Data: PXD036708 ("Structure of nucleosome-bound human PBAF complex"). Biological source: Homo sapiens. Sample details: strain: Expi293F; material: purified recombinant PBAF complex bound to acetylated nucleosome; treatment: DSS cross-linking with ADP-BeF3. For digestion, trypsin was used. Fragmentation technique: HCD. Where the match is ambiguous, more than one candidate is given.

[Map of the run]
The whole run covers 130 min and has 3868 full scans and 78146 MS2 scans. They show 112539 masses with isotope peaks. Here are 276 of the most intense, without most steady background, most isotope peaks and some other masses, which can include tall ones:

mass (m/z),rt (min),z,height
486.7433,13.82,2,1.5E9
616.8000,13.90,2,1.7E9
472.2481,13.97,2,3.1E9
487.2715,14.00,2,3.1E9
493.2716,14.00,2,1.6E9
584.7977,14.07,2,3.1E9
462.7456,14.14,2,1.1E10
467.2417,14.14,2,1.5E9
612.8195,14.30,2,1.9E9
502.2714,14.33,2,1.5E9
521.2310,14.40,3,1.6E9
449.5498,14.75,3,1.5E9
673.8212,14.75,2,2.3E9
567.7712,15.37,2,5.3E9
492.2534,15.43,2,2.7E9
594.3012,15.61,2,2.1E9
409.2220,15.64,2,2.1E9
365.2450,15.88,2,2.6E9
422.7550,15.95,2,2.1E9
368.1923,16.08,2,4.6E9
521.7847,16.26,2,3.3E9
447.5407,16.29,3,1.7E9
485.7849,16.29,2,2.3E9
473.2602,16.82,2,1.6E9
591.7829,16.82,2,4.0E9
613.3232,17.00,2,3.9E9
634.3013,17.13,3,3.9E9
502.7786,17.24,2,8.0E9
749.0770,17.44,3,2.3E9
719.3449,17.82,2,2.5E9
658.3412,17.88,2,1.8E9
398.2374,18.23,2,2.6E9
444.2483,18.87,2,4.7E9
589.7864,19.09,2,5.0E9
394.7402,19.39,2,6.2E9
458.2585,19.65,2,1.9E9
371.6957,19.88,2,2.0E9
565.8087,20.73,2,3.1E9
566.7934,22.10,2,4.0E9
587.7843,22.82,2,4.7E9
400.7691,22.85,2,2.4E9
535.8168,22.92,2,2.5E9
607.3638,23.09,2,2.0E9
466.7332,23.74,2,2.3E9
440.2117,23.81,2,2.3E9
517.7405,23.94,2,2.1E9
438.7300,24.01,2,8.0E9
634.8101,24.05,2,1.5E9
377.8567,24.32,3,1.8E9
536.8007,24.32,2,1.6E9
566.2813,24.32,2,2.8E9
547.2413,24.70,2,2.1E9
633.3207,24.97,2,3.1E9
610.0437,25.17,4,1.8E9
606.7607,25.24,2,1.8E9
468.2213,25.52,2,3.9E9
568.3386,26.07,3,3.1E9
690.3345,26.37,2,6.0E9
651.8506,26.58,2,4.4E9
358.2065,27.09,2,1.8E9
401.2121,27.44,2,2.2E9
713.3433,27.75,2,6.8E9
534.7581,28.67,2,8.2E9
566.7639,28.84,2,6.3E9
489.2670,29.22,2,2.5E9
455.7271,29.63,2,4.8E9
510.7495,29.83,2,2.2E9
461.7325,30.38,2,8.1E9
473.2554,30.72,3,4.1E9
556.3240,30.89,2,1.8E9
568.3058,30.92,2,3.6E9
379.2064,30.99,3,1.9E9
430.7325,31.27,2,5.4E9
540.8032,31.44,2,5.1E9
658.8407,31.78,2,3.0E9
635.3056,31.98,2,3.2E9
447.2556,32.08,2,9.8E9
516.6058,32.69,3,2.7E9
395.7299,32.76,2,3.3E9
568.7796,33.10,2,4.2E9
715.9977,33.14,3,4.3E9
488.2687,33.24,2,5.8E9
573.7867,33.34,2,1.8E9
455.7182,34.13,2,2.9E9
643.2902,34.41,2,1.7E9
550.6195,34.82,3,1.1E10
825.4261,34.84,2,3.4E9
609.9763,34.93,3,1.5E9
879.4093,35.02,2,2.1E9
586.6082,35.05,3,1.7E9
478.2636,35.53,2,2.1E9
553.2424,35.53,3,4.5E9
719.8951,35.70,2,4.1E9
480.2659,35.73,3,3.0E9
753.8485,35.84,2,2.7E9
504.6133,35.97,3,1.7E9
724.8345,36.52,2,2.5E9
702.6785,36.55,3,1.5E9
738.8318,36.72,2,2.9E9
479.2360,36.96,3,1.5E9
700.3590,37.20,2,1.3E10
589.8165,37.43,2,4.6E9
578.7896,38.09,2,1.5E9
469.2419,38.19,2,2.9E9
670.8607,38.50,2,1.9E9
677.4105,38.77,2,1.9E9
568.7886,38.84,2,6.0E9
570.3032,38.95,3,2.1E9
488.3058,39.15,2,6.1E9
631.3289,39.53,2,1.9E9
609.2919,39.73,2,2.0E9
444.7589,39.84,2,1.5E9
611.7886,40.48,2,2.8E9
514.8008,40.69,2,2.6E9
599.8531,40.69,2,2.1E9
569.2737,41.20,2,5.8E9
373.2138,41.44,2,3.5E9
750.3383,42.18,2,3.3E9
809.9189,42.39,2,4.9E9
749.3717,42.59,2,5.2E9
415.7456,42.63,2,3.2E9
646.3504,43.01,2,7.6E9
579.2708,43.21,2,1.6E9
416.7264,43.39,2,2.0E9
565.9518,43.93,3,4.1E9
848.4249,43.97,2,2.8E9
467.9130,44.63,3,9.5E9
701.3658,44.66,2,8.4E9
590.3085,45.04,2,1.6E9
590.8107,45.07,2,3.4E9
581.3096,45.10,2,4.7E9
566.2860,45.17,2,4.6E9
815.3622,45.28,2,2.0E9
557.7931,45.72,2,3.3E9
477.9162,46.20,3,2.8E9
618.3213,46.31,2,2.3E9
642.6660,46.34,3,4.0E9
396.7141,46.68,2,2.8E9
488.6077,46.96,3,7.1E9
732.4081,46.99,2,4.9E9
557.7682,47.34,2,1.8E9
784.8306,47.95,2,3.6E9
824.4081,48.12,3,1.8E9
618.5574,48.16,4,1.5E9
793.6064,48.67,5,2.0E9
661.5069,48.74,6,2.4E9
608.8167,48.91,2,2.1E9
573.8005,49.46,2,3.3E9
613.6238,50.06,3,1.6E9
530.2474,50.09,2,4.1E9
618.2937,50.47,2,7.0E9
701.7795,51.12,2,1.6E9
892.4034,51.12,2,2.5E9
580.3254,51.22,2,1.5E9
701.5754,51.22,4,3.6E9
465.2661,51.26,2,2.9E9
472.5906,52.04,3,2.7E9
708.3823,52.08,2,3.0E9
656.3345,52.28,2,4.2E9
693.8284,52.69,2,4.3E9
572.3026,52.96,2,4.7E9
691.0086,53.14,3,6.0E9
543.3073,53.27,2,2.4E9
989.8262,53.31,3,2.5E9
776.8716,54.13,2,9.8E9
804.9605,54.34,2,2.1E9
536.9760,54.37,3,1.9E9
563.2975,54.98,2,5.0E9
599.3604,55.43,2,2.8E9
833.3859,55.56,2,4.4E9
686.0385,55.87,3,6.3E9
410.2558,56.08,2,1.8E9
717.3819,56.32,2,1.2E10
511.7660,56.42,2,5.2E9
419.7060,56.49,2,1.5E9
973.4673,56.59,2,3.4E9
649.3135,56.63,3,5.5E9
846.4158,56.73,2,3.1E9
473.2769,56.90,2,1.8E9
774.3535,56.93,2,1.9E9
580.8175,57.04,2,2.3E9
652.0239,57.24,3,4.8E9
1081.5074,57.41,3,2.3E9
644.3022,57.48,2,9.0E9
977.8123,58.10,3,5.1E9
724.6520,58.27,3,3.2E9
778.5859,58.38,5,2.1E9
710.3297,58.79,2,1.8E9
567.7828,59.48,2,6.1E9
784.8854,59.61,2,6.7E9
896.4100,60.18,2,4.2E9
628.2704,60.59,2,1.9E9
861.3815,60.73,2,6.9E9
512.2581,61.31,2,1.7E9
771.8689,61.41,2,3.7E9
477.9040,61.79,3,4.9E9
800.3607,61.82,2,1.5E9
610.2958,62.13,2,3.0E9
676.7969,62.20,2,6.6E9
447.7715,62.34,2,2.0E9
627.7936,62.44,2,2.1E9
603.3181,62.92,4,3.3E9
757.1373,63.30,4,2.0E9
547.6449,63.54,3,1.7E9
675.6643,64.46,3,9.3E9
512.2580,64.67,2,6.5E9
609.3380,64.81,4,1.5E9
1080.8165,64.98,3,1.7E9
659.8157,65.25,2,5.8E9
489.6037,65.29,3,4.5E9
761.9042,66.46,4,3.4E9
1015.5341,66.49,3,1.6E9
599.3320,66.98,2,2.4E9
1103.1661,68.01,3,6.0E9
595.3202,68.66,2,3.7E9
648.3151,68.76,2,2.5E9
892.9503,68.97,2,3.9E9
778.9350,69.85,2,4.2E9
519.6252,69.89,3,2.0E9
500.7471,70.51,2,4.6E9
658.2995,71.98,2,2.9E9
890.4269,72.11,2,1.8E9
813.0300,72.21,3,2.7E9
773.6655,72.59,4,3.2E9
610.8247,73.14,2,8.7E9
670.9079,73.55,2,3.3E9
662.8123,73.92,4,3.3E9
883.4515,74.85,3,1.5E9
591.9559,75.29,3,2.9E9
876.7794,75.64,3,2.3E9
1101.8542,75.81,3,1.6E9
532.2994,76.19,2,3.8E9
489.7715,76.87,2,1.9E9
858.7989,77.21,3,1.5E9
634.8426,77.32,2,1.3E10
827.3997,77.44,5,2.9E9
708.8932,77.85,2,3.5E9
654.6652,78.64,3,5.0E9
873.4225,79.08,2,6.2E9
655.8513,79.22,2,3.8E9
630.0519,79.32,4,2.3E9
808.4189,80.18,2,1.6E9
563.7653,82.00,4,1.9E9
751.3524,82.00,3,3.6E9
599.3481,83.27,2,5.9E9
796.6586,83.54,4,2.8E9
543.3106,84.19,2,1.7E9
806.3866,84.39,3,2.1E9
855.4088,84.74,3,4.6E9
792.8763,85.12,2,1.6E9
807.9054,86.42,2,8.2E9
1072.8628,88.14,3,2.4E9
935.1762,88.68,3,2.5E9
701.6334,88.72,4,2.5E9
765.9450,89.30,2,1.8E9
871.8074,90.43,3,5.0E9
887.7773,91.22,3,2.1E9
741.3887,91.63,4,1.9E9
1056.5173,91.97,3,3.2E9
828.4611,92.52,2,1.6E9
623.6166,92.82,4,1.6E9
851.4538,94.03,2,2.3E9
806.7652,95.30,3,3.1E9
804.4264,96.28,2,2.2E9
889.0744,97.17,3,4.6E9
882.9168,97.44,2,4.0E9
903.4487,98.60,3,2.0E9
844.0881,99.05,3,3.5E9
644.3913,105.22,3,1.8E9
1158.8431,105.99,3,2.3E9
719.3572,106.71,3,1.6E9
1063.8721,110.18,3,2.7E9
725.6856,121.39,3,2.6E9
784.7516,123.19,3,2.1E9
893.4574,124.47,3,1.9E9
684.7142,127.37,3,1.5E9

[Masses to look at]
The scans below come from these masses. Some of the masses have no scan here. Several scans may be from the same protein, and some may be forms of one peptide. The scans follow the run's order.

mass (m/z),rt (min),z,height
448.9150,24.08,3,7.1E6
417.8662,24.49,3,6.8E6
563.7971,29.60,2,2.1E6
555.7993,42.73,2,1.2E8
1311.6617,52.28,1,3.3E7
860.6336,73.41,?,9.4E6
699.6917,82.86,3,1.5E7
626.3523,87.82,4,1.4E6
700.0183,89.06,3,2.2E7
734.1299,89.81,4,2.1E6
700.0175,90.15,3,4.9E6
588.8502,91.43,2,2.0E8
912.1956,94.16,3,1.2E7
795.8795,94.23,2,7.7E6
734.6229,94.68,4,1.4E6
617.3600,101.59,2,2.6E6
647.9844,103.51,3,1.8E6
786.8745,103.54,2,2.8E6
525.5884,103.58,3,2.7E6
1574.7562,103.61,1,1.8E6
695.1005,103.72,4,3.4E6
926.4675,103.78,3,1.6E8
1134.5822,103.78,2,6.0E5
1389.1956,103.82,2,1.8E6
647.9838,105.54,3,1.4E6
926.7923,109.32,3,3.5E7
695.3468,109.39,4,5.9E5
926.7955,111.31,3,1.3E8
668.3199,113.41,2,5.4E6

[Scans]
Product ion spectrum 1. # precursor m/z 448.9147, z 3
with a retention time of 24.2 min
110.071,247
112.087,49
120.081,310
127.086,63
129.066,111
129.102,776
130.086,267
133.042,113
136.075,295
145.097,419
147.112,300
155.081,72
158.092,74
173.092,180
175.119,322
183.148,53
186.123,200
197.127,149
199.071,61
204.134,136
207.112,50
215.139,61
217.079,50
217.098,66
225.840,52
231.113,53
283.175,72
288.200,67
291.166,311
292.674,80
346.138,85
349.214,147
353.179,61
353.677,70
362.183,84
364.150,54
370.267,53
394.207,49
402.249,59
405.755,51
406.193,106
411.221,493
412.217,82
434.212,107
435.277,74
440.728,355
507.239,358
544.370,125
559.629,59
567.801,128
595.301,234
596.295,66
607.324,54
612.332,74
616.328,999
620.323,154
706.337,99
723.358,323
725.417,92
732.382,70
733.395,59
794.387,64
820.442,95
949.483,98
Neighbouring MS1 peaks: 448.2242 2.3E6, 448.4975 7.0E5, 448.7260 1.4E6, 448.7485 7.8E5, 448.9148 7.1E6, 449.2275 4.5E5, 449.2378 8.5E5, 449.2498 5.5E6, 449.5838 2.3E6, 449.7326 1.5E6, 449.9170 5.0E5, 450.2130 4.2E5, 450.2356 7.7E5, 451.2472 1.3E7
Rank 1: IPGKESLITDSGK
P(correct): 0.99
Protein: Chromatin-remodeling ATPase INO80 (INO80, Q9ULG1)
Peak assignments: {"616.328": "y12(2+)", "129.102": "y1-H2O", "411.221": "y12(3+)", "507.239": "y5", "291.166": "y3", "147.112": "y1", "130.086": "y1-NH3", "595.301": "b6-NH3", "186.123": "y2-H2O", "620.323": "y6", "204.134": "y2", "567.801": "y11(2+)", "406.193": "y4", "949.483": "y9", "820.442": "y8", "725.417": "b7", "412.217": "int(PGKE)", "612.332": "b6", "283.175": "int(PGK)", "607.324": "y12-H2O(2+)", "183.148": "a2"}

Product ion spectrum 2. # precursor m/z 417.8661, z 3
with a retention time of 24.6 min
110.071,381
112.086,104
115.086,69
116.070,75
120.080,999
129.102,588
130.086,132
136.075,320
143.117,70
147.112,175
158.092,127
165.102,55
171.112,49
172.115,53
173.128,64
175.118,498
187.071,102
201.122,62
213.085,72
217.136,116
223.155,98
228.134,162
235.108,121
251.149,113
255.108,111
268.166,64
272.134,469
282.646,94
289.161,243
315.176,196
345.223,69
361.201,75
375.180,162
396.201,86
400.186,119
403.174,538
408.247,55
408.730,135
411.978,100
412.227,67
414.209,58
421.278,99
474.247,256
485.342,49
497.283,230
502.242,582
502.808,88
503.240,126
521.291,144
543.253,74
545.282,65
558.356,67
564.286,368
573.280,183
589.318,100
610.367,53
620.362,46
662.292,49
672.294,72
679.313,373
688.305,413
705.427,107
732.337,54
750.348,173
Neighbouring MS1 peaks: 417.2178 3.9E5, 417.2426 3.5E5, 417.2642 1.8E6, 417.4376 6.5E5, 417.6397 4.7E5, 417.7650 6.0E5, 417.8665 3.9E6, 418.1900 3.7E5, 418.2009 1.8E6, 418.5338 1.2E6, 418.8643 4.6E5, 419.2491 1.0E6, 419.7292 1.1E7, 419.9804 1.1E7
Rank 1: RDMVADFQNR
P(correct): 0.99
Protein: Chromatin-remodeling ATPase INO80 (INO80, Q9ULG1)
Peak assignments: {"120.080": "imm F", "502.242": "b4", "403.174": "b3", "175.118": "y1", "272.134": "b2", "688.305": "b6", "679.313": "y5", "564.286": "y4", "474.247": "a4", "289.161": "y2", "573.280": "b5", "750.348": "y6", "375.180": "a3", "158.092": "y1-NH3", "255.108": "b2-NH3", "112.086": "imm R-NH3", "187.071": "int(AD)", "282.646": "y4(2+)", "143.117": "int(VA-CO)", "545.282": "a5", "732.337": "y6-H2O", "171.112": "int(VA)", "662.292": "y5-NH3"}

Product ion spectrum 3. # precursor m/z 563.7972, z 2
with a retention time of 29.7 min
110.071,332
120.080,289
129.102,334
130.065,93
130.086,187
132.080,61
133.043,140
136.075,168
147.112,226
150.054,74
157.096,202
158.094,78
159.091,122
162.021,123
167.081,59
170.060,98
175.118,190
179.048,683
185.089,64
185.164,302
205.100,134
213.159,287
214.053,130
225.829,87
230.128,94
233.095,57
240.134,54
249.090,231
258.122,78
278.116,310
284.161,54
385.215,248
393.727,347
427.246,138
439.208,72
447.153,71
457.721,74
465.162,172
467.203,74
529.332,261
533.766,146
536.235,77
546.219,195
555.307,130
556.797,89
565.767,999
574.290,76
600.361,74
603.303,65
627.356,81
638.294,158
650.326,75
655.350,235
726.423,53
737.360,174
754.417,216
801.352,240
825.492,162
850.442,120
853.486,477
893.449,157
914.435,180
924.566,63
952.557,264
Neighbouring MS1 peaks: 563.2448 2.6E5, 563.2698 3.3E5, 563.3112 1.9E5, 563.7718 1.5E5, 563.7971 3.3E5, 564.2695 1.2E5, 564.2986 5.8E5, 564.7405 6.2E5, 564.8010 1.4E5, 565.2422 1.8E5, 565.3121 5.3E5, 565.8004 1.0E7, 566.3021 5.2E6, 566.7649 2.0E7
Rank 1: VLIYSQM[Oxidation]TR
P(correct): 0.70
Protein: Chromatin-remodeling ATPase INO80 (INO80, Q9ULG1), if the peptide is right
Peak assignments: {"185.164": "a2", "213.159": "b2", "801.352": "y6", "175.118": "y1", "914.435": "y7", "737.360": "y6-CH4SO", "136.075": "imm Y", "638.294": "y5", "850.442": "y7-CH4SO", "158.094": "y1-NH3", "574.290": "y5-CH4SO", "457.721": "y7(2+)"}

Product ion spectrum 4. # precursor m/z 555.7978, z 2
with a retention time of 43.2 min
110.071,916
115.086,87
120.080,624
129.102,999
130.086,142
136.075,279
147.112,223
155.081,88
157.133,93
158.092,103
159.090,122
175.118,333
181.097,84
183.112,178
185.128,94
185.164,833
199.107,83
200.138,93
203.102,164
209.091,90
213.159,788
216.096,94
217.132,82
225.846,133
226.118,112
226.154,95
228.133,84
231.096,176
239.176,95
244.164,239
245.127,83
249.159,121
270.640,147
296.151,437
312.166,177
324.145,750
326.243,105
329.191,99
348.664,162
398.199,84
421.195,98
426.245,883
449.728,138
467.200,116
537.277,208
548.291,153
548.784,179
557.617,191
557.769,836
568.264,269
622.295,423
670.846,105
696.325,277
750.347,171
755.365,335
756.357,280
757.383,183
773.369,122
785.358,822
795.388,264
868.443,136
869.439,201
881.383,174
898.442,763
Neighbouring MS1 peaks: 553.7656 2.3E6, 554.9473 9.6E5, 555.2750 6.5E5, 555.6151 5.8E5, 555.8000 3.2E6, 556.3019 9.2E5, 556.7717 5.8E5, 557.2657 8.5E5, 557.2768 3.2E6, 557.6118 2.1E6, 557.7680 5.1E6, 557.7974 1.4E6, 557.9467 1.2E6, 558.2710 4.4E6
Rank 1: VLIYSQMTR
P(correct): 0.95
Protein: Chromatin-remodeling ATPase INO80 (INO80, Q9ULG1)
Peak assignments: {"185.164": "a2", "785.358": "y6", "213.159": "b2", "898.442": "y7", "622.295": "y5", "175.118": "y1", "136.075": "imm Y", "449.728": "y7(2+)", "326.243": "b3", "158.092": "y1-NH3"}

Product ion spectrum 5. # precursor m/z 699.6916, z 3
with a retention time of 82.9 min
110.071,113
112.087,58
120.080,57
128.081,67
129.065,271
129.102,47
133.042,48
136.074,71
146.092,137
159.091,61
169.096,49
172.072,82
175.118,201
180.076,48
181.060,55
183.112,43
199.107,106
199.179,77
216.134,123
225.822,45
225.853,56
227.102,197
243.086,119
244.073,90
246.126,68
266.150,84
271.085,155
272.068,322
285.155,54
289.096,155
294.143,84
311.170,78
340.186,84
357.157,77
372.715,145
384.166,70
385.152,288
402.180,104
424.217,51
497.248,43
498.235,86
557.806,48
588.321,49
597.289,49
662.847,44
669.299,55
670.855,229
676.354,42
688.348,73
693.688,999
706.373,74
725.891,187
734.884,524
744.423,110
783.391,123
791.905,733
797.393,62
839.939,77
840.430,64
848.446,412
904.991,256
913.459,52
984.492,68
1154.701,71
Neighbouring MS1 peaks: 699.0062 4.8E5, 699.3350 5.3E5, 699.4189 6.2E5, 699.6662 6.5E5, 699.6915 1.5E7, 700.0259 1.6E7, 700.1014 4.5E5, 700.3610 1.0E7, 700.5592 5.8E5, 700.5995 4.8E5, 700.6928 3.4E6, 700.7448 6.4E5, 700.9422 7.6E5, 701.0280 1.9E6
Rank 1: QC[Carbamidomethyl]LLNGAPELAADWLNRR
P(correct): 0.99
Protein: Chromatin-remodeling ATPase INO80 (INO80, Q9ULG1)
Peak assignments: {"693.688": "prec-H2O(3+)", "791.905": "y14(2+)", "734.884": "y13(2+)", "848.446": "y15(2+)", "272.068": "b2-NH3", "385.152": "b3-NH3", "129.065": "int(GA)", "904.991": "y16(2+)", "670.855": "y11(2+)", "175.118": "y1", "227.102": "int(PE)", "271.085": "b2-H2O", "289.096": "b2", "372.715": "y5(2+)", "783.391": "y14-NH3(2+)", "744.423": "y5", "199.107": "int(PE-CO)", "402.180": "b3", "498.235": "b4-NH3", "340.186": "int(PEL)", "172.072": "int(NG)", "839.939": "y15-NH3(2+)", "706.373": "y12(2+)", "384.166": "b3-H2O", "984.492": "y8-NH3", "159.091": "imm W", "112.087": "imm R-NH3", "669.299": "b6-NH3", "285.155": "int(LNG)", "913.459": "y7-NH3", "597.289": "int(PELAAD)", "169.096": "int(AP)", "133.042": "imm C(cam)", "557.806": "y9(2+)", "497.248": "b4-H2O"}

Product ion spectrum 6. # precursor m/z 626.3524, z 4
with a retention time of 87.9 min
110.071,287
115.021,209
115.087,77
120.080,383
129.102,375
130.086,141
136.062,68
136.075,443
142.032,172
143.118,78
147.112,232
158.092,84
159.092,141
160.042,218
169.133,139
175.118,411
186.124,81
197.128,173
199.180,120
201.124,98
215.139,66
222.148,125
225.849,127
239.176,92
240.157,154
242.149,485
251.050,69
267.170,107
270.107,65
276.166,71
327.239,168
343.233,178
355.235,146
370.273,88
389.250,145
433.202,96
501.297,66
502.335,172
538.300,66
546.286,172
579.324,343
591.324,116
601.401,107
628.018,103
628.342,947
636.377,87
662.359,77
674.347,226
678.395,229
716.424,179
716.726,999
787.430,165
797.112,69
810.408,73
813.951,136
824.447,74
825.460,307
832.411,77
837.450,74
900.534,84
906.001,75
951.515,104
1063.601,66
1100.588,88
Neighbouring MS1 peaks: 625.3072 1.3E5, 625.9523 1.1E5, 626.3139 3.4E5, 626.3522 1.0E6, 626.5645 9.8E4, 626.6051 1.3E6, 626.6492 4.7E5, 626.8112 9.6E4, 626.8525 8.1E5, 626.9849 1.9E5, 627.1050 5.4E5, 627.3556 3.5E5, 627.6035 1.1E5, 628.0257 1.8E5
Rank 1: IPGKESLITDSGKLYALDVLLTR
P(correct): 0.90
Protein: Chromatin-remodeling ATPase INO80 (INO80, Q9ULG1)
Peak assignments: {"136.075": "imm Y", "175.118": "y1", "716.424": "y6", "502.335": "y4", "389.250": "y3", "601.401": "y5", "951.515": "b18(2+)", "900.534": "y8", "158.092": "y1-NH3", "186.124": "y3-H2O(2+)", "837.450": "b16(2+)", "824.447": "y15-NH3(2+)", "276.166": "y2", "797.112": "y22(3+)", "1063.601": "y9"}

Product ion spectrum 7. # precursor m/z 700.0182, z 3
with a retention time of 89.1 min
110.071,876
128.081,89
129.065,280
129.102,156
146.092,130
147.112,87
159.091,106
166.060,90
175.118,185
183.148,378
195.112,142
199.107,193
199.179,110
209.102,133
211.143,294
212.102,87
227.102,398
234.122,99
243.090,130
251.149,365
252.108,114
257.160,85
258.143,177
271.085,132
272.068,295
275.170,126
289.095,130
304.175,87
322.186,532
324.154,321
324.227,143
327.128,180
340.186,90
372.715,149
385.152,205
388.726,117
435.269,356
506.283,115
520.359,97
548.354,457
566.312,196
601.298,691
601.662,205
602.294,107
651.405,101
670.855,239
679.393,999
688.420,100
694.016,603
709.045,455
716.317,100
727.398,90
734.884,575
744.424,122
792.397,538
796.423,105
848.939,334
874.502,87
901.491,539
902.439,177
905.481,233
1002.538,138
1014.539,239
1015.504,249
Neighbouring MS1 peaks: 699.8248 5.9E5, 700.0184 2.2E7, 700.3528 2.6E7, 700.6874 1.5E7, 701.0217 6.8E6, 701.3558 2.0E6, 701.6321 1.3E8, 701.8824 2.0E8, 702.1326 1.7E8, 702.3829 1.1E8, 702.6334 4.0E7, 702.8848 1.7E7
Compared with scan 5, the neutral mass is about 0.98 Da heavier. The peaks in common include scan 5's b2, y1, y5, y5(2+), y11(2+) and y13(2+). Moved by the same mass, divided by the ion's charge: scan 5's y14(2+) to 792.397, y15(2+) to 848.939, y16(2+) to 905.481.
Rank 1: QC[Carbamidomethyl]LLN[Deamidated]GAPELAADWLNRR
P(correct): 0.90
Protein: Chromatin-remodeling ATPase INO80 (INO80, Q9ULG1)
Peak assignments: {"694.016": "prec-H2O(3+)", "734.884": "y13(2+)", "792.397": "y14(2+)", "848.939": "y15(2+)", "272.068": "b2-NH3", "670.855": "y11(2+)", "905.481": "y16(2+)", "385.152": "b3-NH3", "175.118": "y1", "372.715": "y5(2+)", "271.085": "b2-H2O", "289.095": "b2", "744.424": "y5", "159.091": "imm W", "727.398": "y5-NH3", "340.186": "int(PEL)"}

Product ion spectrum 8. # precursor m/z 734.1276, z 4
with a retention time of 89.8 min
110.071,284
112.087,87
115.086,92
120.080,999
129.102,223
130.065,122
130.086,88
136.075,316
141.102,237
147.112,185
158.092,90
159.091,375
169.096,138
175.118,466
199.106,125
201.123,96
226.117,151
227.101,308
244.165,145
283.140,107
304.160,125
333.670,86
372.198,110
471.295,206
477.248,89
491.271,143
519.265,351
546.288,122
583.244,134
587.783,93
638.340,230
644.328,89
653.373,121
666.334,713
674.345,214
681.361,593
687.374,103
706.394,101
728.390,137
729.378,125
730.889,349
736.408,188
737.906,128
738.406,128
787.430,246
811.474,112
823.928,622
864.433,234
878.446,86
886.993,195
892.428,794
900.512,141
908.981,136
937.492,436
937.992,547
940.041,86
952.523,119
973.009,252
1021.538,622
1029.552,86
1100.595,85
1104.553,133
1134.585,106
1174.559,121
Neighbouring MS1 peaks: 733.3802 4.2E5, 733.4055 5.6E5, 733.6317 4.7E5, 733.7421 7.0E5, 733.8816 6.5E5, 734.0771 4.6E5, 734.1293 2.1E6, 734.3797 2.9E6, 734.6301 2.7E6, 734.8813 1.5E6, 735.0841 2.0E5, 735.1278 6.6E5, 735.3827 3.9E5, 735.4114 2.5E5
Rank 1: RSQFFPEPAGGLWSIRPQNGWSFIR
P(correct): 0.99
Protein: Chromatin-remodeling ATPase INO80 (INO80, Q9ULG1)
Peak assignments: {"120.080": "imm F", "892.428": "b7", "666.334": "b5", "823.928": "y13(2+)", "1021.538": "y18(2+)", "681.361": "y18(3+)", "937.992": "y16(2+) M+1", "175.118": "y1", "937.492": "y16(2+)", "159.091": "imm W", "519.265": "b4", "730.889": "y12(2+)", "227.101": "int(PE)", "973.009": "y17(2+)", "141.102": "int(PA-CO)", "864.433": "a7", "638.340": "a5", "226.117": "int(PQ)", "491.271": "a4", "169.096": "int(PA)", "908.981": "y15(2+)", "1104.553": "y9", "199.106": "int(PE-CO)", "1174.559": "b11", "372.198": "b3", "283.140": "int(PAGG)", "1134.585": "y20(2+)", "687.374": "y11(2+)", "201.123": "int(SI)", "587.783": "b11(2+)", "158.092": "y1-NH3", "644.328": "b12(2+)", "112.087": "imm R-NH3", "333.670": "b5(2+)"}

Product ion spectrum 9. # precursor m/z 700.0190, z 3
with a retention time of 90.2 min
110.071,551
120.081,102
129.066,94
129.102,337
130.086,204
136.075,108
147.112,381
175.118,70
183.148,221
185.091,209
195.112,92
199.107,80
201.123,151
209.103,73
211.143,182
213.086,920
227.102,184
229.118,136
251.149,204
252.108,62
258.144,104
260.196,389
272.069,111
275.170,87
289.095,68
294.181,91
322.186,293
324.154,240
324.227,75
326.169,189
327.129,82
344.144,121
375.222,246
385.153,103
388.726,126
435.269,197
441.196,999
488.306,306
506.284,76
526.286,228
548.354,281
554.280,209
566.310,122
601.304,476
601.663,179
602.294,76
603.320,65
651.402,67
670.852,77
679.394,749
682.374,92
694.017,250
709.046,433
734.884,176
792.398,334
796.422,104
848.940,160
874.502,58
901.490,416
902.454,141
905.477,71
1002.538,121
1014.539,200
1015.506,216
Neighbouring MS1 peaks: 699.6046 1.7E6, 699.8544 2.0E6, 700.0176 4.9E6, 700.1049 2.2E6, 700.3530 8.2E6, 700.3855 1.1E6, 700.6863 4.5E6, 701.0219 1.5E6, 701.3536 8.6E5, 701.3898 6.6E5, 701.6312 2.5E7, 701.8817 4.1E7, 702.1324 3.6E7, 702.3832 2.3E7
Same precursor as scan 7. The peaks in common include scan 7's b2, y1, y11(2+), y13(2+), y14(2+), y15(2+) and y16(2+).
Rank 1: QC[Carbamidomethyl]LLN[Deamidated]GAPELAADWLNRR
P(correct): 0.90
Protein: Chromatin-remodeling ATPase INO80 (INO80, Q9ULG1)
Peak assignments: {"792.398": "y14(2+)", "694.017": "prec-H2O(3+)", "734.884": "y13(2+)", "848.940": "y15(2+)", "272.069": "b2-NH3", "385.153": "b3-NH3", "670.852": "y11(2+)", "905.477": "y16(2+)", "175.118": "y1", "289.095": "b2"}

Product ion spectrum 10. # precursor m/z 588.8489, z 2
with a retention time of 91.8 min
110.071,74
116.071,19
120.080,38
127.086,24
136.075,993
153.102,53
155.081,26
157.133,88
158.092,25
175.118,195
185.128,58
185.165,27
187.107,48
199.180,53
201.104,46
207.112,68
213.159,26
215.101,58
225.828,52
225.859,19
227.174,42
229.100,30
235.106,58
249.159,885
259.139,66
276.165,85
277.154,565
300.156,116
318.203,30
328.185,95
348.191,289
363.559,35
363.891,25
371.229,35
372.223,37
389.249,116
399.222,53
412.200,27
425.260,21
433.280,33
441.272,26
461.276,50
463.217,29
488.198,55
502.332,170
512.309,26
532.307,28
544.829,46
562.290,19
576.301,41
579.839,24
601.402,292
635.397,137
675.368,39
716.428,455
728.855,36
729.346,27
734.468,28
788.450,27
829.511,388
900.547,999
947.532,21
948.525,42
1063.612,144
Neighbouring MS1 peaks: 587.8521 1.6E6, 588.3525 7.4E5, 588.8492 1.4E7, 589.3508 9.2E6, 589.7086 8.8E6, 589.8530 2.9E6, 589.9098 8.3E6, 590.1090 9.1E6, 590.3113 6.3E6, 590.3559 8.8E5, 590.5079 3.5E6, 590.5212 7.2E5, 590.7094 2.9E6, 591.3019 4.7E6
Compared with scan 6, the neutral mass is about 1325.70 Da lighter. Shared peaks include scan 6's y1, y2, y3, y4, y5, y6, y8 and y9.
Rank 1: LYALDVLLTR
P(correct): 0.99
Protein: Chromatin-remodeling ATPase INO80 (INO80, Q9ULG1)
Peak assignments: {"900.547": "y8", "136.075": "imm Y", "249.159": "a2", "277.154": "b2", "716.428": "y6", "829.511": "y7", "601.402": "y5", "348.191": "b3", "175.118": "y1", "502.332": "y4", "1063.612": "y9", "389.249": "y3", "300.156": "int(ALD)", "328.185": "int(LDV)", "157.133": "int(AL-CO)", "276.165": "y2", "207.112": "int(YA-CO)", "185.128": "int(AL)", "235.106": "int(YA)", "215.101": "int(DV)", "399.222": "int(ALDV)", "199.180": "int(LL-CO)", "461.276": "b4", "187.107": "int(DV-CO)", "227.174": "int(LL)", "576.301": "b5", "675.368": "b6", "372.223": "y3-NH3", "433.280": "a4", "463.217": "int(YALD)", "532.307": "y9(2+)", "788.450": "b7", "185.165": "int(VL-CO)", "441.272": "int(LDVL)", "213.159": "int(VL)", "158.092": "y1-NH3"}

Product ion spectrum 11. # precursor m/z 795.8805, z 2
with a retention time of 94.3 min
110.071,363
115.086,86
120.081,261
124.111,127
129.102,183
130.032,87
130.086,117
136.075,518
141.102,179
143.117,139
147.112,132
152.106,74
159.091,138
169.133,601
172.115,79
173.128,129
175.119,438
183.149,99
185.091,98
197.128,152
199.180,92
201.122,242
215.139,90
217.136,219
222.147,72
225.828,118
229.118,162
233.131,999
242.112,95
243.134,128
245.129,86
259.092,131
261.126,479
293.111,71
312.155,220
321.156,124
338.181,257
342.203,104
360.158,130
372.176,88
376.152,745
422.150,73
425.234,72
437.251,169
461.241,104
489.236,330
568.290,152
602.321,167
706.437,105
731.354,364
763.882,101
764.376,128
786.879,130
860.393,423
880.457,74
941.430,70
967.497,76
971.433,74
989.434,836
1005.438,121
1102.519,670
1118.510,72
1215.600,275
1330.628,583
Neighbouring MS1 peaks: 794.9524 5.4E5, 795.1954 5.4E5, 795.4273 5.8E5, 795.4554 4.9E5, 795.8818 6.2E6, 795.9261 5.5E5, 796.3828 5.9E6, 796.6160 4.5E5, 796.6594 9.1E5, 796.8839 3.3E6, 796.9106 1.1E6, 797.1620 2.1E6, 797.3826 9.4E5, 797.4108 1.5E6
Rank 1: M[Oxidation]IDLLEEYMVYR
P(correct): 0.99
Protein: Chromatin-remodeling ATPase INO80 (INO80, Q9ULG1)
Peak assignments: {"233.131": "a2", "989.434": "y7", "376.152": "b3", "1102.519": "y8", "1330.628": "y10", "136.075": "imm Y", "261.126": "b2", "175.119": "y1", "860.393": "b7", "731.354": "b6", "489.236": "b4", "1215.600": "y9", "338.181": "y2", "201.122": "int(ID-CO)", "312.155": "b3-CH4SO", "437.251": "y3", "602.321": "b5", "229.118": "int(ID)", "568.290": "y4", "197.128": "b2-CH4SO", "259.092": "int(EE)", "786.879": "prec-H2O(2+)", "243.134": "int(LE)", "321.156": "y2-NH3", "461.241": "a4", "342.203": "int(IDL)", "763.882": "prec-CH4SO(2+)", "215.139": "int(LE-CO)", "372.176": "int(LEE)", "971.433": "y7-H2O", "293.111": "int(EY)"}

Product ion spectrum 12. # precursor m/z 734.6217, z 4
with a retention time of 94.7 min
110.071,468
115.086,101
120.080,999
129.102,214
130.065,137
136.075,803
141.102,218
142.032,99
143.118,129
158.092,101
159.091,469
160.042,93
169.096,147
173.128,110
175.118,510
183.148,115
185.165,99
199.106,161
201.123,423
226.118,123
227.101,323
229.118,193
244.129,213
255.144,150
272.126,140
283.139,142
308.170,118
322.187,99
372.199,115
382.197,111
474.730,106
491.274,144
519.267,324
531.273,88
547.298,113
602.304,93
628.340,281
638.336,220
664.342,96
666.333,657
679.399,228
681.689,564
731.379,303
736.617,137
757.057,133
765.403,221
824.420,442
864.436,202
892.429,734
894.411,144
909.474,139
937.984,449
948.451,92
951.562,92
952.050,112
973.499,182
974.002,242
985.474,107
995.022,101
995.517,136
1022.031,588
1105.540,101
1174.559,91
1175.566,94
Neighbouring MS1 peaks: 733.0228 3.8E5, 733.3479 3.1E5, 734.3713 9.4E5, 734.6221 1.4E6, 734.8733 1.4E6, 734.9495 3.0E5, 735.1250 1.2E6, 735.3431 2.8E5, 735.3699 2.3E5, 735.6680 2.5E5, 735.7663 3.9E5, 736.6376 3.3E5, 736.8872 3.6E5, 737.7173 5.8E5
Rank 1: RSQFFPEPAGGLWSIRPQN[Deamidated]GWSFIR isolated at M+1
P(correct): 0.85
Protein: Chromatin-remodeling ATPase INO80 (INO80, Q9ULG1)
Peak assignments: {"120.080": "imm F", "892.429": "b7", "666.333": "b5", "1022.031": "y18(2+)", "681.689": "y18(3+)", "175.118": "y1", "159.091": "imm W", "937.984": "y16(2+)", "824.420": "y13(2+)", "201.123": "int(SI)", "519.267": "b4", "227.101": "int(PE)", "731.379": "y12(2+)", "974.002": "y17(2+) M+1", "765.403": "y6", "638.336": "a5", "141.102": "int(PA-CO)", "864.436": "a7", "973.499": "y17(2+)", "199.106": "int(PE-CO)", "169.096": "int(PA)", "491.274": "a4", "283.139": "int(PAGG)", "909.474": "y15(2+)", "757.057": "y20(3+)", "226.118": "int(PQ)", "372.199": "b3", "382.197": "b6(2+)", "173.128": "int(SI-CO)", "158.092": "y1-NH3", "1105.540": "y9", "1175.566": "b11 M+1", "1174.559": "b11"}

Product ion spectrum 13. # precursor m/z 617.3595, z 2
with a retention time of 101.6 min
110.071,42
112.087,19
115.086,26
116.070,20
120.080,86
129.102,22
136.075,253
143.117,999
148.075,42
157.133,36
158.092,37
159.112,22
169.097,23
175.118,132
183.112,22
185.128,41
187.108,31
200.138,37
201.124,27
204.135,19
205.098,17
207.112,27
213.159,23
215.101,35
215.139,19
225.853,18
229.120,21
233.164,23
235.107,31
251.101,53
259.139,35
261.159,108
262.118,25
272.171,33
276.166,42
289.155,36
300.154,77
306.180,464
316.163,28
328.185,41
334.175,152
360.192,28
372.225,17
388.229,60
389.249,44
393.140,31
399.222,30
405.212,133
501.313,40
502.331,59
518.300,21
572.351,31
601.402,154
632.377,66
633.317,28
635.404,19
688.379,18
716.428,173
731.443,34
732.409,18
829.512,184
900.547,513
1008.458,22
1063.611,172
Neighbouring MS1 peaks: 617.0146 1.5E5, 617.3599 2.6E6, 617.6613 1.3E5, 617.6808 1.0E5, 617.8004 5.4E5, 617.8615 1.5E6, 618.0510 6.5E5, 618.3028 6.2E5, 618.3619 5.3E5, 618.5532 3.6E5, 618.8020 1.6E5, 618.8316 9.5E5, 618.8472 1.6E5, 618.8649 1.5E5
Against scan 10, this peptide measures about 57.02 Da heavier. Shared peaks include scan 10's y2, y3, y4, y5, y6, y7, y8 and y9. Shifted by that mass: that scan's b2 to 334.175, b3 to 405.212, b4 to 518.300, b5 to 633.317.
Rank 1: [Carbamidomethyl]-LYALDVLLTR
P(correct): 0.85
Protein: Chromatin-remodeling ATPase INO80 (INO80, Q9ULG1)
Peak assignments: {"143.117": "a1", "900.547": "y8", "306.180": "a2", "136.075": "imm Y", "829.512": "y7", "716.428": "y6", "1063.611": "y9", "601.402": "y5", "334.175": "b2", "405.212": "b3", "175.118": "y1", "300.154": "int(ALD)", "502.331": "y4", "389.249": "y3", "276.166": "y2", "328.185": "int(LDV)", "185.128": "int(AL)", "158.092": "y1-NH3", "157.133": "int(AL-CO)", "259.139": "y2-NH3", "215.101": "int(DV)", "187.108": "int(DV-CO)", "235.107": "int(YA)", "399.222": "int(ALDV)", "316.163": "b2-H2O", "633.317": "b5", "207.112": "int(YA-CO)", "213.159": "int(VL)", "518.300": "b4", "215.139": "int(LT)", "112.087": "imm R-NH3", "372.225": "y3-NH3"}

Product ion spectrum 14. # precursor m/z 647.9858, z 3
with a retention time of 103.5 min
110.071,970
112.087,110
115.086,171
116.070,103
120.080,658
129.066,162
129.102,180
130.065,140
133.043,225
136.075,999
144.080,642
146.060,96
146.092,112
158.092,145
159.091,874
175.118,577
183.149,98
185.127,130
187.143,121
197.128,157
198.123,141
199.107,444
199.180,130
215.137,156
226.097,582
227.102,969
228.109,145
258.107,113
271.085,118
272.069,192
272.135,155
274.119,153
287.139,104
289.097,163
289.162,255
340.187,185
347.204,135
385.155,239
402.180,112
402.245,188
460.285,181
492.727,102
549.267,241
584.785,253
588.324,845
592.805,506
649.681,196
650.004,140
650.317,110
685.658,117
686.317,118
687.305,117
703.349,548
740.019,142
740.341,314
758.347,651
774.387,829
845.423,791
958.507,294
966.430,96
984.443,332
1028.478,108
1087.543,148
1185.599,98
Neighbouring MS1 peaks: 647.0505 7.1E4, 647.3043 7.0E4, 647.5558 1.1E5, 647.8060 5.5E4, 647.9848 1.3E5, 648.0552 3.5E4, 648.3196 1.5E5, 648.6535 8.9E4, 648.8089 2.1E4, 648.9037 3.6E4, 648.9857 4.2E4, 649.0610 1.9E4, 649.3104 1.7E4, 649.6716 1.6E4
Against scan 7, the neutral mass is about 156.10 Da lighter. The peaks in common include that scan's b2 and y1. Moved by the same mass, divided by the ion's charge: that scan's y5 to 588.324 (y4 here), y11(2+) to 592.805 (y10(2+) here).
Rank 1: QC[Carbamidomethyl]LLN[Deamidated]GAPELAADWLNR
P(correct): 0.95
Protein: Chromatin-remodeling ATPase INO80 (INO80, Q9ULG1)
Peak assignments: {"227.102": "int(PE)", "159.091": "imm W", "588.324": "y4", "774.387": "y6", "845.423": "y7", "758.347": "b7", "175.118": "y1", "703.349": "y5", "592.805": "y10(2+)", "199.107": "int(PE-CO)", "984.443": "b9", "740.341": "b7-H2O", "958.507": "y8", "289.162": "y2", "385.155": "b3-NH3", "133.043": "imm C(cam)", "272.069": "b2-NH3", "402.245": "y3", "340.187": "int(PEL)", "289.097": "b2", "129.066": "int(GA)", "272.135": "y2-NH3", "274.119": "int(C[Carbamidomethyl]L)", "1087.543": "y9", "158.092": "y1-NH3", "185.127": "int(LA)", "686.317": "y5-NH3", "271.085": "b2-H2O", "687.305": "b6", "258.107": "int(AAD)", "402.180": "b3", "112.087": "imm R-NH3", "966.430": "b9-H2O"}

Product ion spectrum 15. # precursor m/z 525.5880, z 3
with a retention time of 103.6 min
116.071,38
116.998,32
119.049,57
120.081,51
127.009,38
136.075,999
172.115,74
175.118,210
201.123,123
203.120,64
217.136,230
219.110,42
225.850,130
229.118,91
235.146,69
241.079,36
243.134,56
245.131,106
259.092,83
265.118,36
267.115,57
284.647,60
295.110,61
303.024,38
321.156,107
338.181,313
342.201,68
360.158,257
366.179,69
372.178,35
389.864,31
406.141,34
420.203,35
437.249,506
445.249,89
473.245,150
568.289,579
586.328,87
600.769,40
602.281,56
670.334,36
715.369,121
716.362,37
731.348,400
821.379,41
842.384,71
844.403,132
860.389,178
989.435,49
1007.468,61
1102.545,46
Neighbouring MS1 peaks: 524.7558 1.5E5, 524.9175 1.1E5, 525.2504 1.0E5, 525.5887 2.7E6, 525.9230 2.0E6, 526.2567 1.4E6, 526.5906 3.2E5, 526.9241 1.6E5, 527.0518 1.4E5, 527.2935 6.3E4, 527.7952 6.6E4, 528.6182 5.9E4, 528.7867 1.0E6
Compared with scan 11, the neutral mass is about 16.00 Da lighter. The peaks in common include scan 11's y1, y2, y3, y4 and y7. Moved by the same mass: that scan's b3 to 360.158, b5 to 586.328, b7 to 844.403.
Rank 1: MIDLLEEYMVYR
P(correct): 0.99
Protein: Chromatin-remodeling ATPase INO80 (INO80, Q9ULG1)
Peak assignments: {"136.075": "imm Y", "568.289": "y4", "437.249": "y3", "731.348": "y5", "338.181": "y2", "360.158": "b3", "217.136": "a2", "175.118": "y1", "860.389": "y6", "473.245": "b4", "844.403": "b7", "201.123": "int(ID-CO)", "715.369": "b6", "321.156": "y2-NH3", "245.131": "b2", "229.118": "int(ID)", "445.249": "a4", "586.328": "b5", "259.092": "int(EE)", "842.384": "y6-H2O", "366.179": "y5(2+)", "342.201": "int(IDL)", "295.110": "int(YM)", "1007.468": "b8", "284.647": "y4(2+)", "267.115": "int(YM-CO)", "243.134": "int(LE)", "989.435": "y7", "241.079": "int(EE-H2O)"}

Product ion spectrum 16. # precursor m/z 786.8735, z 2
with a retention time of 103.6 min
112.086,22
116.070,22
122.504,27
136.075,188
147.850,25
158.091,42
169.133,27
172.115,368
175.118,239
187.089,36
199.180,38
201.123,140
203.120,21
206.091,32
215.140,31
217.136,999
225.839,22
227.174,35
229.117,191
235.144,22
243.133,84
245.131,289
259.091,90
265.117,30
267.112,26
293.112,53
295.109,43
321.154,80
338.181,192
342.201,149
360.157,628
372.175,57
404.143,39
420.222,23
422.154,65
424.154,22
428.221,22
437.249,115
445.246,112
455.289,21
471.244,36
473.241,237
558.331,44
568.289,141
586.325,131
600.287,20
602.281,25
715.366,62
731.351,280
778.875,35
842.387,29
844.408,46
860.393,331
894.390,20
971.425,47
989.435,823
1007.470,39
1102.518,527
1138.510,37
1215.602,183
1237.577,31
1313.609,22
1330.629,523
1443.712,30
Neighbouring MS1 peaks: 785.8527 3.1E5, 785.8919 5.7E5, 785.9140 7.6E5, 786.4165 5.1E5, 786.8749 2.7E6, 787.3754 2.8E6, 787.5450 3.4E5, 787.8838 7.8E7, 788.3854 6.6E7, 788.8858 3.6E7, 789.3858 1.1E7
Rank 1: no peptide assigned

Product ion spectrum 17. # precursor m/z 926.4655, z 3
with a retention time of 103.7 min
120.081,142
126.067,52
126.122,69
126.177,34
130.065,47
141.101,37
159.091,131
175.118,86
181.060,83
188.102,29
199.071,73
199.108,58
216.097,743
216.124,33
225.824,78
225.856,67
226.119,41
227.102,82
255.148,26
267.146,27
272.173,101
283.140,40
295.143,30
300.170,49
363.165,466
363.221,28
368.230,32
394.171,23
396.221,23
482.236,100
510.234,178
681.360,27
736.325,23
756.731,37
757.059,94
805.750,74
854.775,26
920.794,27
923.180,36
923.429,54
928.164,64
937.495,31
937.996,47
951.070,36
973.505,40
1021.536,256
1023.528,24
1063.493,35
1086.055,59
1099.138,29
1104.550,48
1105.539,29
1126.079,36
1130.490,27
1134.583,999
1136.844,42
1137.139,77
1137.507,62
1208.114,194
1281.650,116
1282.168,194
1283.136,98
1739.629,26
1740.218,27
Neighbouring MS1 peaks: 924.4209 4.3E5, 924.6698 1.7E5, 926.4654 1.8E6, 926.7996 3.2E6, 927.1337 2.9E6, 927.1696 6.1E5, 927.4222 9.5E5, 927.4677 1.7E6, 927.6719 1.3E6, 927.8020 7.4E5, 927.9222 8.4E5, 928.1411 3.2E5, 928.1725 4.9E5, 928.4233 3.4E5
Compared with scan 8, this peptide measures about 156.11 Da lighter. Recurring here: that scan's y1, y9, y16(2+), y18(2+) and y20(2+). Shifted by that mass: that scan's b3 to 216.097 (b2 here), b4 to 363.165 (b3 here), b5 to 510.234 (b4 here), b7 to 736.325 (b6 here).
Rank 1: SQFFPEPAGGLWSIRPQNGWSFIR
P(correct): 0.90
Protein: Chromatin-remodeling ATPase INO80 (INO80, Q9ULG1)
Peak assignments: {"1134.583": "y20(2+)", "216.097": "b2", "363.165": "b3", "1021.536": "y18(2+)", "1208.114": "y21(2+)", "510.234": "b4", "120.081": "imm F", "159.091": "imm W", "1281.650": "y22(2+)", "272.173": "int(LW-CO)", "482.236": "a4", "175.118": "y1", "227.102": "int(PE)", "805.750": "y21(3+)", "199.071": "b2-NH3", "1086.055": "y19(2+)", "199.108": "int(PE-CO)", "300.170": "int(LW)", "1104.550": "y9", "937.996": "y16(2+) M+1", "226.119": "int(PQ)", "283.140": "int(PAGG)", "1126.079": "y20-NH3(2+)", "937.495": "y16(2+)", "295.143": "int(FF)", "188.102": "a2", "267.146": "int(FF-CO)", "920.794": "prec-NH3(3+)", "854.775": "y22(3+)", "736.325": "b6", "396.221": "int(PAGGL)"}

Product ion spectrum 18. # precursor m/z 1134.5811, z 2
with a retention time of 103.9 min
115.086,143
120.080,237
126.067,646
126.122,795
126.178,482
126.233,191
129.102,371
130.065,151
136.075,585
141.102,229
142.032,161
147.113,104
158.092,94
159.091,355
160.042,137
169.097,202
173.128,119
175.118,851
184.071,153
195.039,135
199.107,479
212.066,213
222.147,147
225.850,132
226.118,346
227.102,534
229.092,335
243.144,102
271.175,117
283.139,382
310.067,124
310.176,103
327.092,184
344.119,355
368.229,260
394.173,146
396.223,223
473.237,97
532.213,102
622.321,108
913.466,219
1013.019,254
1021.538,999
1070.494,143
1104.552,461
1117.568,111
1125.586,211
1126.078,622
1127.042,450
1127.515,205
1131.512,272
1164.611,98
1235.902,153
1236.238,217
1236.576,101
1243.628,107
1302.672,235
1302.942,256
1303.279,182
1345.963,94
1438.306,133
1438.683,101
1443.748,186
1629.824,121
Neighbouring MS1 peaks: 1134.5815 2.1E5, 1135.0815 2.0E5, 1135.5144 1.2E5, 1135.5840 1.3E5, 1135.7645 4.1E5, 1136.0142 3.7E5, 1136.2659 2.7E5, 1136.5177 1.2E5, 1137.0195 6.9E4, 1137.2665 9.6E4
Relative to scan 17, the neutral mass is about 509.23 Da lighter. The two peak together, so the shorter may have broken off the longer in the ion source. Shared peaks include scan 17's y1, y9 and y18(2+). Shifted by that mass: that scan's b6 to 227.102 (b2 here).
Rank 1: PEPAGGLWSIRPQNGWSFIR
P(correct): 0.60
Protein: Chromatin-remodeling ATPase INO80 (INO80, Q9ULG1), if the peptide is right
Peak assignments: {"1021.538": "y18(2+)", "175.118": "y1", "1126.078": "prec-NH3(2+)", "227.102": "b2", "199.107": "a2", "1104.552": "y9", "283.139": "int(PAGG)", "159.091": "imm W", "226.118": "int(PAG)", "1013.019": "y18-NH3(2+)", "120.080": "imm F", "396.223": "int(PAGGL)", "1125.586": "prec-H2O(2+)", "1443.748": "y12-NH3", "1629.824": "y13-NH3", "271.175": "y2-NH3", "622.321": "b7", "1243.628": "y10-NH3", "1164.611": "b11", "158.092": "y1-NH3"}

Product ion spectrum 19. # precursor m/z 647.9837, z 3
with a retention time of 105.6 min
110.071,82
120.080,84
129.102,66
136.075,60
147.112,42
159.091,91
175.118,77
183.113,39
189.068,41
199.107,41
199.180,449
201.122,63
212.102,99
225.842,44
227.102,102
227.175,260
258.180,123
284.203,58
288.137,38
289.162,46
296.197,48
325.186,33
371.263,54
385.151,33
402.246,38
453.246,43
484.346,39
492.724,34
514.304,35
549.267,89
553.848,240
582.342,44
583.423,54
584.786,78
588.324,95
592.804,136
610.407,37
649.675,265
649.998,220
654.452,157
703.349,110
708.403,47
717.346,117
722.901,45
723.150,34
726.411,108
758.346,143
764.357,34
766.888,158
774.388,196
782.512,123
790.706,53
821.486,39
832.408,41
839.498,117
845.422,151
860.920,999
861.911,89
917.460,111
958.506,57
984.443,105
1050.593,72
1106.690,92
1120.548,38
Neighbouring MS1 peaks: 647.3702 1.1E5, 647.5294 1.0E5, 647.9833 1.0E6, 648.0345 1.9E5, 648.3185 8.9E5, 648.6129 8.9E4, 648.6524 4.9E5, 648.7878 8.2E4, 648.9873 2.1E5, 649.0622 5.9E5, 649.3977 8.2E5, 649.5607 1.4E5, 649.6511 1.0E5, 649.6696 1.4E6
Same precursor as scan 14, but 2 min later. The peaks in common include that scan's y2, y3, y4, y5, y6, y7, y8 and y10(2+).
Rank 1: QC[Carbamidomethyl]LLN[Deamidated]GAPELAADWLNR
P(correct): 0.90
Close rivals: Q[Deamidated]C[Carbamidomethyl]LLNGAPELAADWLNR, probability 0.05
Protein: Chromatin-remodeling ATPase INO80 (INO80, Q9ULG1)
Peak assignments, taking the likeliest candidate: {"774.388": "y6", "845.422": "y7", "758.346": "b7", "592.804": "y10(2+)", "703.349": "y5", "984.443": "b9", "588.324": "y4", "159.091": "imm W", "175.118": "y1", "958.506": "y8", "289.162": "y2", "402.246": "y3", "385.151": "b3-NH3"}

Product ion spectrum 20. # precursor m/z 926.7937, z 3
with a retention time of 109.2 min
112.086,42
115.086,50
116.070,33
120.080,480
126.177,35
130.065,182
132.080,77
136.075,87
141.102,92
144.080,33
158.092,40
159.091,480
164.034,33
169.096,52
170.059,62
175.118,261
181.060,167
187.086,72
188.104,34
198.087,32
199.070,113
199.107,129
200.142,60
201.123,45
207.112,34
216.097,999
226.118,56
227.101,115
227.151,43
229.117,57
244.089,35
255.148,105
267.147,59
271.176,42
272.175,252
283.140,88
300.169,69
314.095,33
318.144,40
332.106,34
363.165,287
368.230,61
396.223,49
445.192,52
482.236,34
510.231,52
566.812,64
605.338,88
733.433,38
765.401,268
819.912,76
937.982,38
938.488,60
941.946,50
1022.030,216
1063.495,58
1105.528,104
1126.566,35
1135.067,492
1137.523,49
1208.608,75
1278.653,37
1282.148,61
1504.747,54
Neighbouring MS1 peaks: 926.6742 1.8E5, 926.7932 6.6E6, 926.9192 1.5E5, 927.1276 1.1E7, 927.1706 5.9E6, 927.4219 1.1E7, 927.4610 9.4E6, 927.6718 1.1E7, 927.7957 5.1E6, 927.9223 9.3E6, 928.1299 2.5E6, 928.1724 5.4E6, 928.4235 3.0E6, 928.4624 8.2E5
Relative to scan 17, this peptide measures about 0.98 Da heavier. Shared peaks include scan 17's b2, b3, b4 and y1. Shifted by that mass, divided by the ion's charge: scan 17's y9 to 1105.528, y16(2+) to 937.982, y18(2+) to 1022.030, y20(2+) to 1135.067, y21(2+) to 1208.608.
Rank 1: SQFFPEPAGGLWSIRPQN[Deamidated]GWSFIR
P(correct): 0.90
Protein: Chromatin-remodeling ATPase INO80 (INO80, Q9ULG1)
Peak assignments: {"216.097": "b2", "1135.067": "y20(2+)", "120.080": "imm F", "159.091": "imm W", "363.165": "b3", "765.401": "y6", "175.118": "y1", "272.175": "int(LW-CO)", "1022.030": "y18(2+)", "199.107": "int(PE-CO)", "227.101": "int(PE)", "199.070": "b2-NH3", "1105.528": "y9", "141.102": "int(PA-CO)", "283.140": "int(PAGG)", "1208.608": "y21(2+)", "300.169": "int(LW)", "1282.148": "y22(2+)", "938.488": "y16(2+) M+1", "226.118": "int(PQ)", "169.096": "int(PA)", "510.231": "b4", "396.223": "int(PAGGL)", "201.123": "int(SI)", "112.086": "imm R-NH3", "271.176": "y2-NH3", "158.092": "y1-NH3", "937.982": "y16(2+)", "1126.566": "y20-NH3(2+)", "188.104": "a2", "482.236": "a4", "198.087": "b2-H2O"}

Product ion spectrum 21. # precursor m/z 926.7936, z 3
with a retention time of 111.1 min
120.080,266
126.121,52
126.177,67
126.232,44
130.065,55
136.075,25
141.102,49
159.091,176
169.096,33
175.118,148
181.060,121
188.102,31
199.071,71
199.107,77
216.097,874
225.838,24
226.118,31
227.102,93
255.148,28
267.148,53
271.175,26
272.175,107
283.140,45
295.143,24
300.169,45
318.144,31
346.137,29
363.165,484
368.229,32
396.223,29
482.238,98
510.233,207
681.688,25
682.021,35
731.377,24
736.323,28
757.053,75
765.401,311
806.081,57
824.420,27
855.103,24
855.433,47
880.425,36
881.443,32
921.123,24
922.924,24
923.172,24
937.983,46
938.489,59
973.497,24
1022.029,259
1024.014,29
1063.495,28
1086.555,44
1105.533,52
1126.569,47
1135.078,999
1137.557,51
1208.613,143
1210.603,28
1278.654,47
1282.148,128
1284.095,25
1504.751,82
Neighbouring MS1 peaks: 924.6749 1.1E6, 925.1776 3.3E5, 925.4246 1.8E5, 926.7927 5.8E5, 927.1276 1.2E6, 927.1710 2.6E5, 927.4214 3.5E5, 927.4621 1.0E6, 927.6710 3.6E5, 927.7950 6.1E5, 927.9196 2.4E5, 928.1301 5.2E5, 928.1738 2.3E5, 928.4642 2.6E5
Same precursor as scan 20, but 2 min later. Recurring here: scan 20's y1, y6, y9, y16(2+), y18(2+), y20(2+), y21(2+) and y22(2+).
Rank 1: SQFFPEPAGGLWSIRPQN[Deamidated]GWSFIR
P(correct): 0.99
Protein: Chromatin-remodeling ATPase INO80 (INO80, Q9ULG1)
Peak assignments: {"1135.078": "y20(2+)", "216.097": "b2", "363.165": "b3", "765.401": "y6", "120.080": "imm F", "1022.029": "y18(2+)", "510.233": "b4", "159.091": "imm W", "175.118": "y1", "1208.613": "y21(2+)", "1282.148": "y22(2+)", "272.175": "int(LW-CO)", "482.238": "a4", "227.102": "int(PE)", "199.107": "int(PE-CO)", "199.071": "b2-NH3", "938.489": "y16(2+) M+1", "267.148": "int(FF-CO)", "1105.533": "y9", "141.102": "int(PA-CO)", "1126.569": "y20-NH3(2+)", "855.433": "y22(3+) M+1", "937.983": "y16(2+)", "300.169": "int(LW)", "283.140": "int(PAGG)", "1086.555": "y19(2+)", "880.425": "y7", "169.096": "int(PA)", "226.118": "int(PQ)", "188.102": "a2", "396.223": "int(PAGGL)", "346.137": "b3-NH3", "736.323": "b6", "824.420": "y13(2+)", "271.175": "y2-NH3", "295.143": "int(FF)", "731.377": "y12(2+)", "855.103": "y22(3+)", "973.497": "y17(2+)", "921.123": "prec-NH3(3+)"}

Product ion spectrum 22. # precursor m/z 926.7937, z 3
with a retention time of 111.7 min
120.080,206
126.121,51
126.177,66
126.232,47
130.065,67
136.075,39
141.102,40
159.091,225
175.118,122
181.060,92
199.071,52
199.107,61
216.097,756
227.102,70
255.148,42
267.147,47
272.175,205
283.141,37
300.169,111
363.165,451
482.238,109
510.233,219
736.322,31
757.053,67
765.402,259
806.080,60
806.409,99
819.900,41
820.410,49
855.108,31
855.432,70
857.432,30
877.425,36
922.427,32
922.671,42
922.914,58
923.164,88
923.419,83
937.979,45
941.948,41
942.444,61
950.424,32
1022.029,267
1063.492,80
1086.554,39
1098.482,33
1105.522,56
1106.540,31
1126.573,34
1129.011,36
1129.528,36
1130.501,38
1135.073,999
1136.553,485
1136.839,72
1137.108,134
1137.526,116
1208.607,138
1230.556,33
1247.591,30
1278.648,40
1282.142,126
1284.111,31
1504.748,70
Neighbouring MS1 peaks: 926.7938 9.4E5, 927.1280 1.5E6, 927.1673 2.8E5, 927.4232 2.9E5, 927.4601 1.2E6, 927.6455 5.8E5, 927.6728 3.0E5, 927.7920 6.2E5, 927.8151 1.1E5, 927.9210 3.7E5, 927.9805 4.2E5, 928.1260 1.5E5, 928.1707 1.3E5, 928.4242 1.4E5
The same precursor as scan 20, but 2 min later. Shared peaks include scan 20's b4, y1, y6, y16(2+), y18(2+), y20(2+), y21(2+) and y22(2+).
Rank 1: SQFFPEPAGGLWSIRPQN[Deamidated]GWSFIR
P(correct): 0.85
Protein: Chromatin-remodeling ATPase INO80 (INO80, Q9ULG1)
Peak assignments: {"1135.073": "y20(2+)", "216.097": "b2", "363.165": "b3", "1022.029": "y18(2+)", "765.402": "y6", "159.091": "imm W", "510.233": "b4", "120.080": "imm F", "272.175": "int(LW-CO)", "1208.607": "y21(2+)", "1282.142": "y22(2+)", "175.118": "y1", "300.169": "int(LW)", "482.238": "a4", "806.409": "y21(3+) M+1", "227.102": "int(PE)", "199.107": "int(PE-CO)", "806.080": "y21(3+)", "199.071": "b2-NH3", "937.979": "y16(2+)", "1086.554": "y19(2+)", "283.141": "int(PAGG)", "736.322": "b6"}

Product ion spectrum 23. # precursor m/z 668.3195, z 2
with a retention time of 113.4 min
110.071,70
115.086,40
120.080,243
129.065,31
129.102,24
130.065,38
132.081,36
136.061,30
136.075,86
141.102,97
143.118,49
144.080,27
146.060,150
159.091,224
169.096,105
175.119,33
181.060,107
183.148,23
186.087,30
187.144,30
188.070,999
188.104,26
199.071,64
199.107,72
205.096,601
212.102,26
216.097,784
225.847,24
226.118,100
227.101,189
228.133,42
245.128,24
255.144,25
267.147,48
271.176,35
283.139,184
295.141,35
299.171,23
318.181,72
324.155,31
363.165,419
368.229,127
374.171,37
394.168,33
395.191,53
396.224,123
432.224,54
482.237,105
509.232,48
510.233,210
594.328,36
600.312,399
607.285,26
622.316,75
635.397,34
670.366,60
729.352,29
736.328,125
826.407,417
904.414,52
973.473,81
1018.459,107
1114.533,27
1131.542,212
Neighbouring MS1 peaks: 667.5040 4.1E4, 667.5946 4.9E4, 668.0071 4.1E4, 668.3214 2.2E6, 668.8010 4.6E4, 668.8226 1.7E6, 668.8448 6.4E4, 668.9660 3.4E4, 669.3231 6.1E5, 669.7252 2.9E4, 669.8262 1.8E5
Compared with scan 17, the neutral mass is about 1441.75 Da lighter. The peaks in common include that scan's b2, b3, b4 and b6.
Rank 1: SQFFPEPAGGLW
P(correct): 0.99
Protein: Chromatin-remodeling ATPase INO80 (INO80, Q9ULG1)
Peak assignments: {"216.097": "b2", "205.096": "y1", "363.165": "b3", "826.407": "y8", "600.312": "y6", "120.080": "imm F", "159.091": "imm W", "1131.542": "b11", "510.233": "b4", "227.101": "int(PE)", "283.139": "int(PAGG)", "736.328": "b6", "396.224": "int(PAGGL)", "1018.459": "b10", "169.096": "int(PA)", "482.237": "a4", "226.118": "int(PAG)", "141.102": "int(PA-CO)", "973.473": "y9", "318.181": "y2", "199.107": "int(PE-CO)", "199.071": "b2-NH3", "432.224": "y4", "395.191": "int(PEPA)", "904.414": "b8", "267.147": "int(FF-CO)", "509.232": "int(PEPAGG)", "228.133": "int(GGL)", "374.171": "int(FPE)", "295.141": "int(FF)", "324.155": "int(PEP)", "129.065": "int(AG)", "186.087": "int(AGG)", "729.352": "y7", "607.285": "b5", "188.104": "a2", "245.128": "int(FP)", "299.171": "int(AGGL)"}

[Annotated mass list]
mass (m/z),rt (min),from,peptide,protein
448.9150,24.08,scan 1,IPGKESLITDSGK,INO80
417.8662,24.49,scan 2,RDMVADFQNR,INO80
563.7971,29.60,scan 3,VLIYSQM[Oxidation]TR (uncertain),"INO80, if the peptide is right"
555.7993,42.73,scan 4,VLIYSQMTR,INO80
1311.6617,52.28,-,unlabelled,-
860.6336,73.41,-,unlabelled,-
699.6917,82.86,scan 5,QC[Carbamidomethyl]LLNGAPELAADWLNRR,INO80
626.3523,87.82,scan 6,IPGKESLITDSGKLYALDVLLTR,INO80
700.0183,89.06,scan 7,QC[Carbamidomethyl]LLN[Deamidated]GAPELAADWLNRR,INO80
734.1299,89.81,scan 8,RSQFFPEPAGGLWSIRPQNGWSFIR,INO80
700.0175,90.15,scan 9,QC[Carbamidomethyl]LLN[Deamidated]GAPELAADWLNRR,INO80
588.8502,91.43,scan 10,LYALDVLLTR,INO80
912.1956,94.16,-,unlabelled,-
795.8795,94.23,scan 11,M[Oxidation]IDLLEEYMVYR,INO80
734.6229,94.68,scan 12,RSQFFPEPAGGLWSIRPQN[Deamidated]GWSFIR isolated at M+1,INO80
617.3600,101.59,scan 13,[Carbamidomethyl]-LYALDVLLTR,INO80
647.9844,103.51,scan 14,QC[Carbamidomethyl]LLN[Deamidated]GAPELAADWLNR,INO80
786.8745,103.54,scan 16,unlabelled,-
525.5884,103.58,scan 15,MIDLLEEYMVYR,INO80
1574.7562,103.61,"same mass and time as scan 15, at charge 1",MIDLLEEYMVYR,INO80
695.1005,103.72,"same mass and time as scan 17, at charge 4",SQFFPEPAGGLWSIRPQNGWSFIR,INO80
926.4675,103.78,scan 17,SQFFPEPAGGLWSIRPQNGWSFIR,INO80
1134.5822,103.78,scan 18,PEPAGGLWSIRPQNGWSFIR (uncertain),"INO80, if the peptide is right"
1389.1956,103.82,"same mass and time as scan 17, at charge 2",SQFFPEPAGGLWSIRPQNGWSFIR,INO80
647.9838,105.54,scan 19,QC[Carbamidomethyl]LLN[Deamidated]GAPELAADWLNR (site uncertain),INO80
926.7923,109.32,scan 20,SQFFPEPAGGLWSIRPQN[Deamidated]GWSFIR,INO80
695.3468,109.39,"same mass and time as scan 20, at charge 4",SQFFPEPAGGLWSIRPQN[Deamidated]GWSFIR,INO80
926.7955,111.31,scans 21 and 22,SQFFPEPAGGLWSIRPQN[Deamidated]GWSFIR,INO80
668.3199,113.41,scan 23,SQFFPEPAGGLW,INO80

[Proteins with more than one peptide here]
- Scans 1, 2, 4, 5, 6, 7, 8, 9, 10, 11, 12, 13, 14, 15, 17, 19, 20, 21, 22 and 23: 11 peptides of Chromatin-remodeling ATPase INO80 (INO80, Q9ULG1). These scans cover residues 1048-1112, 1120-1140 and 1157-1166 of its 1556 residues. Scans 3 and 18 may belong here too.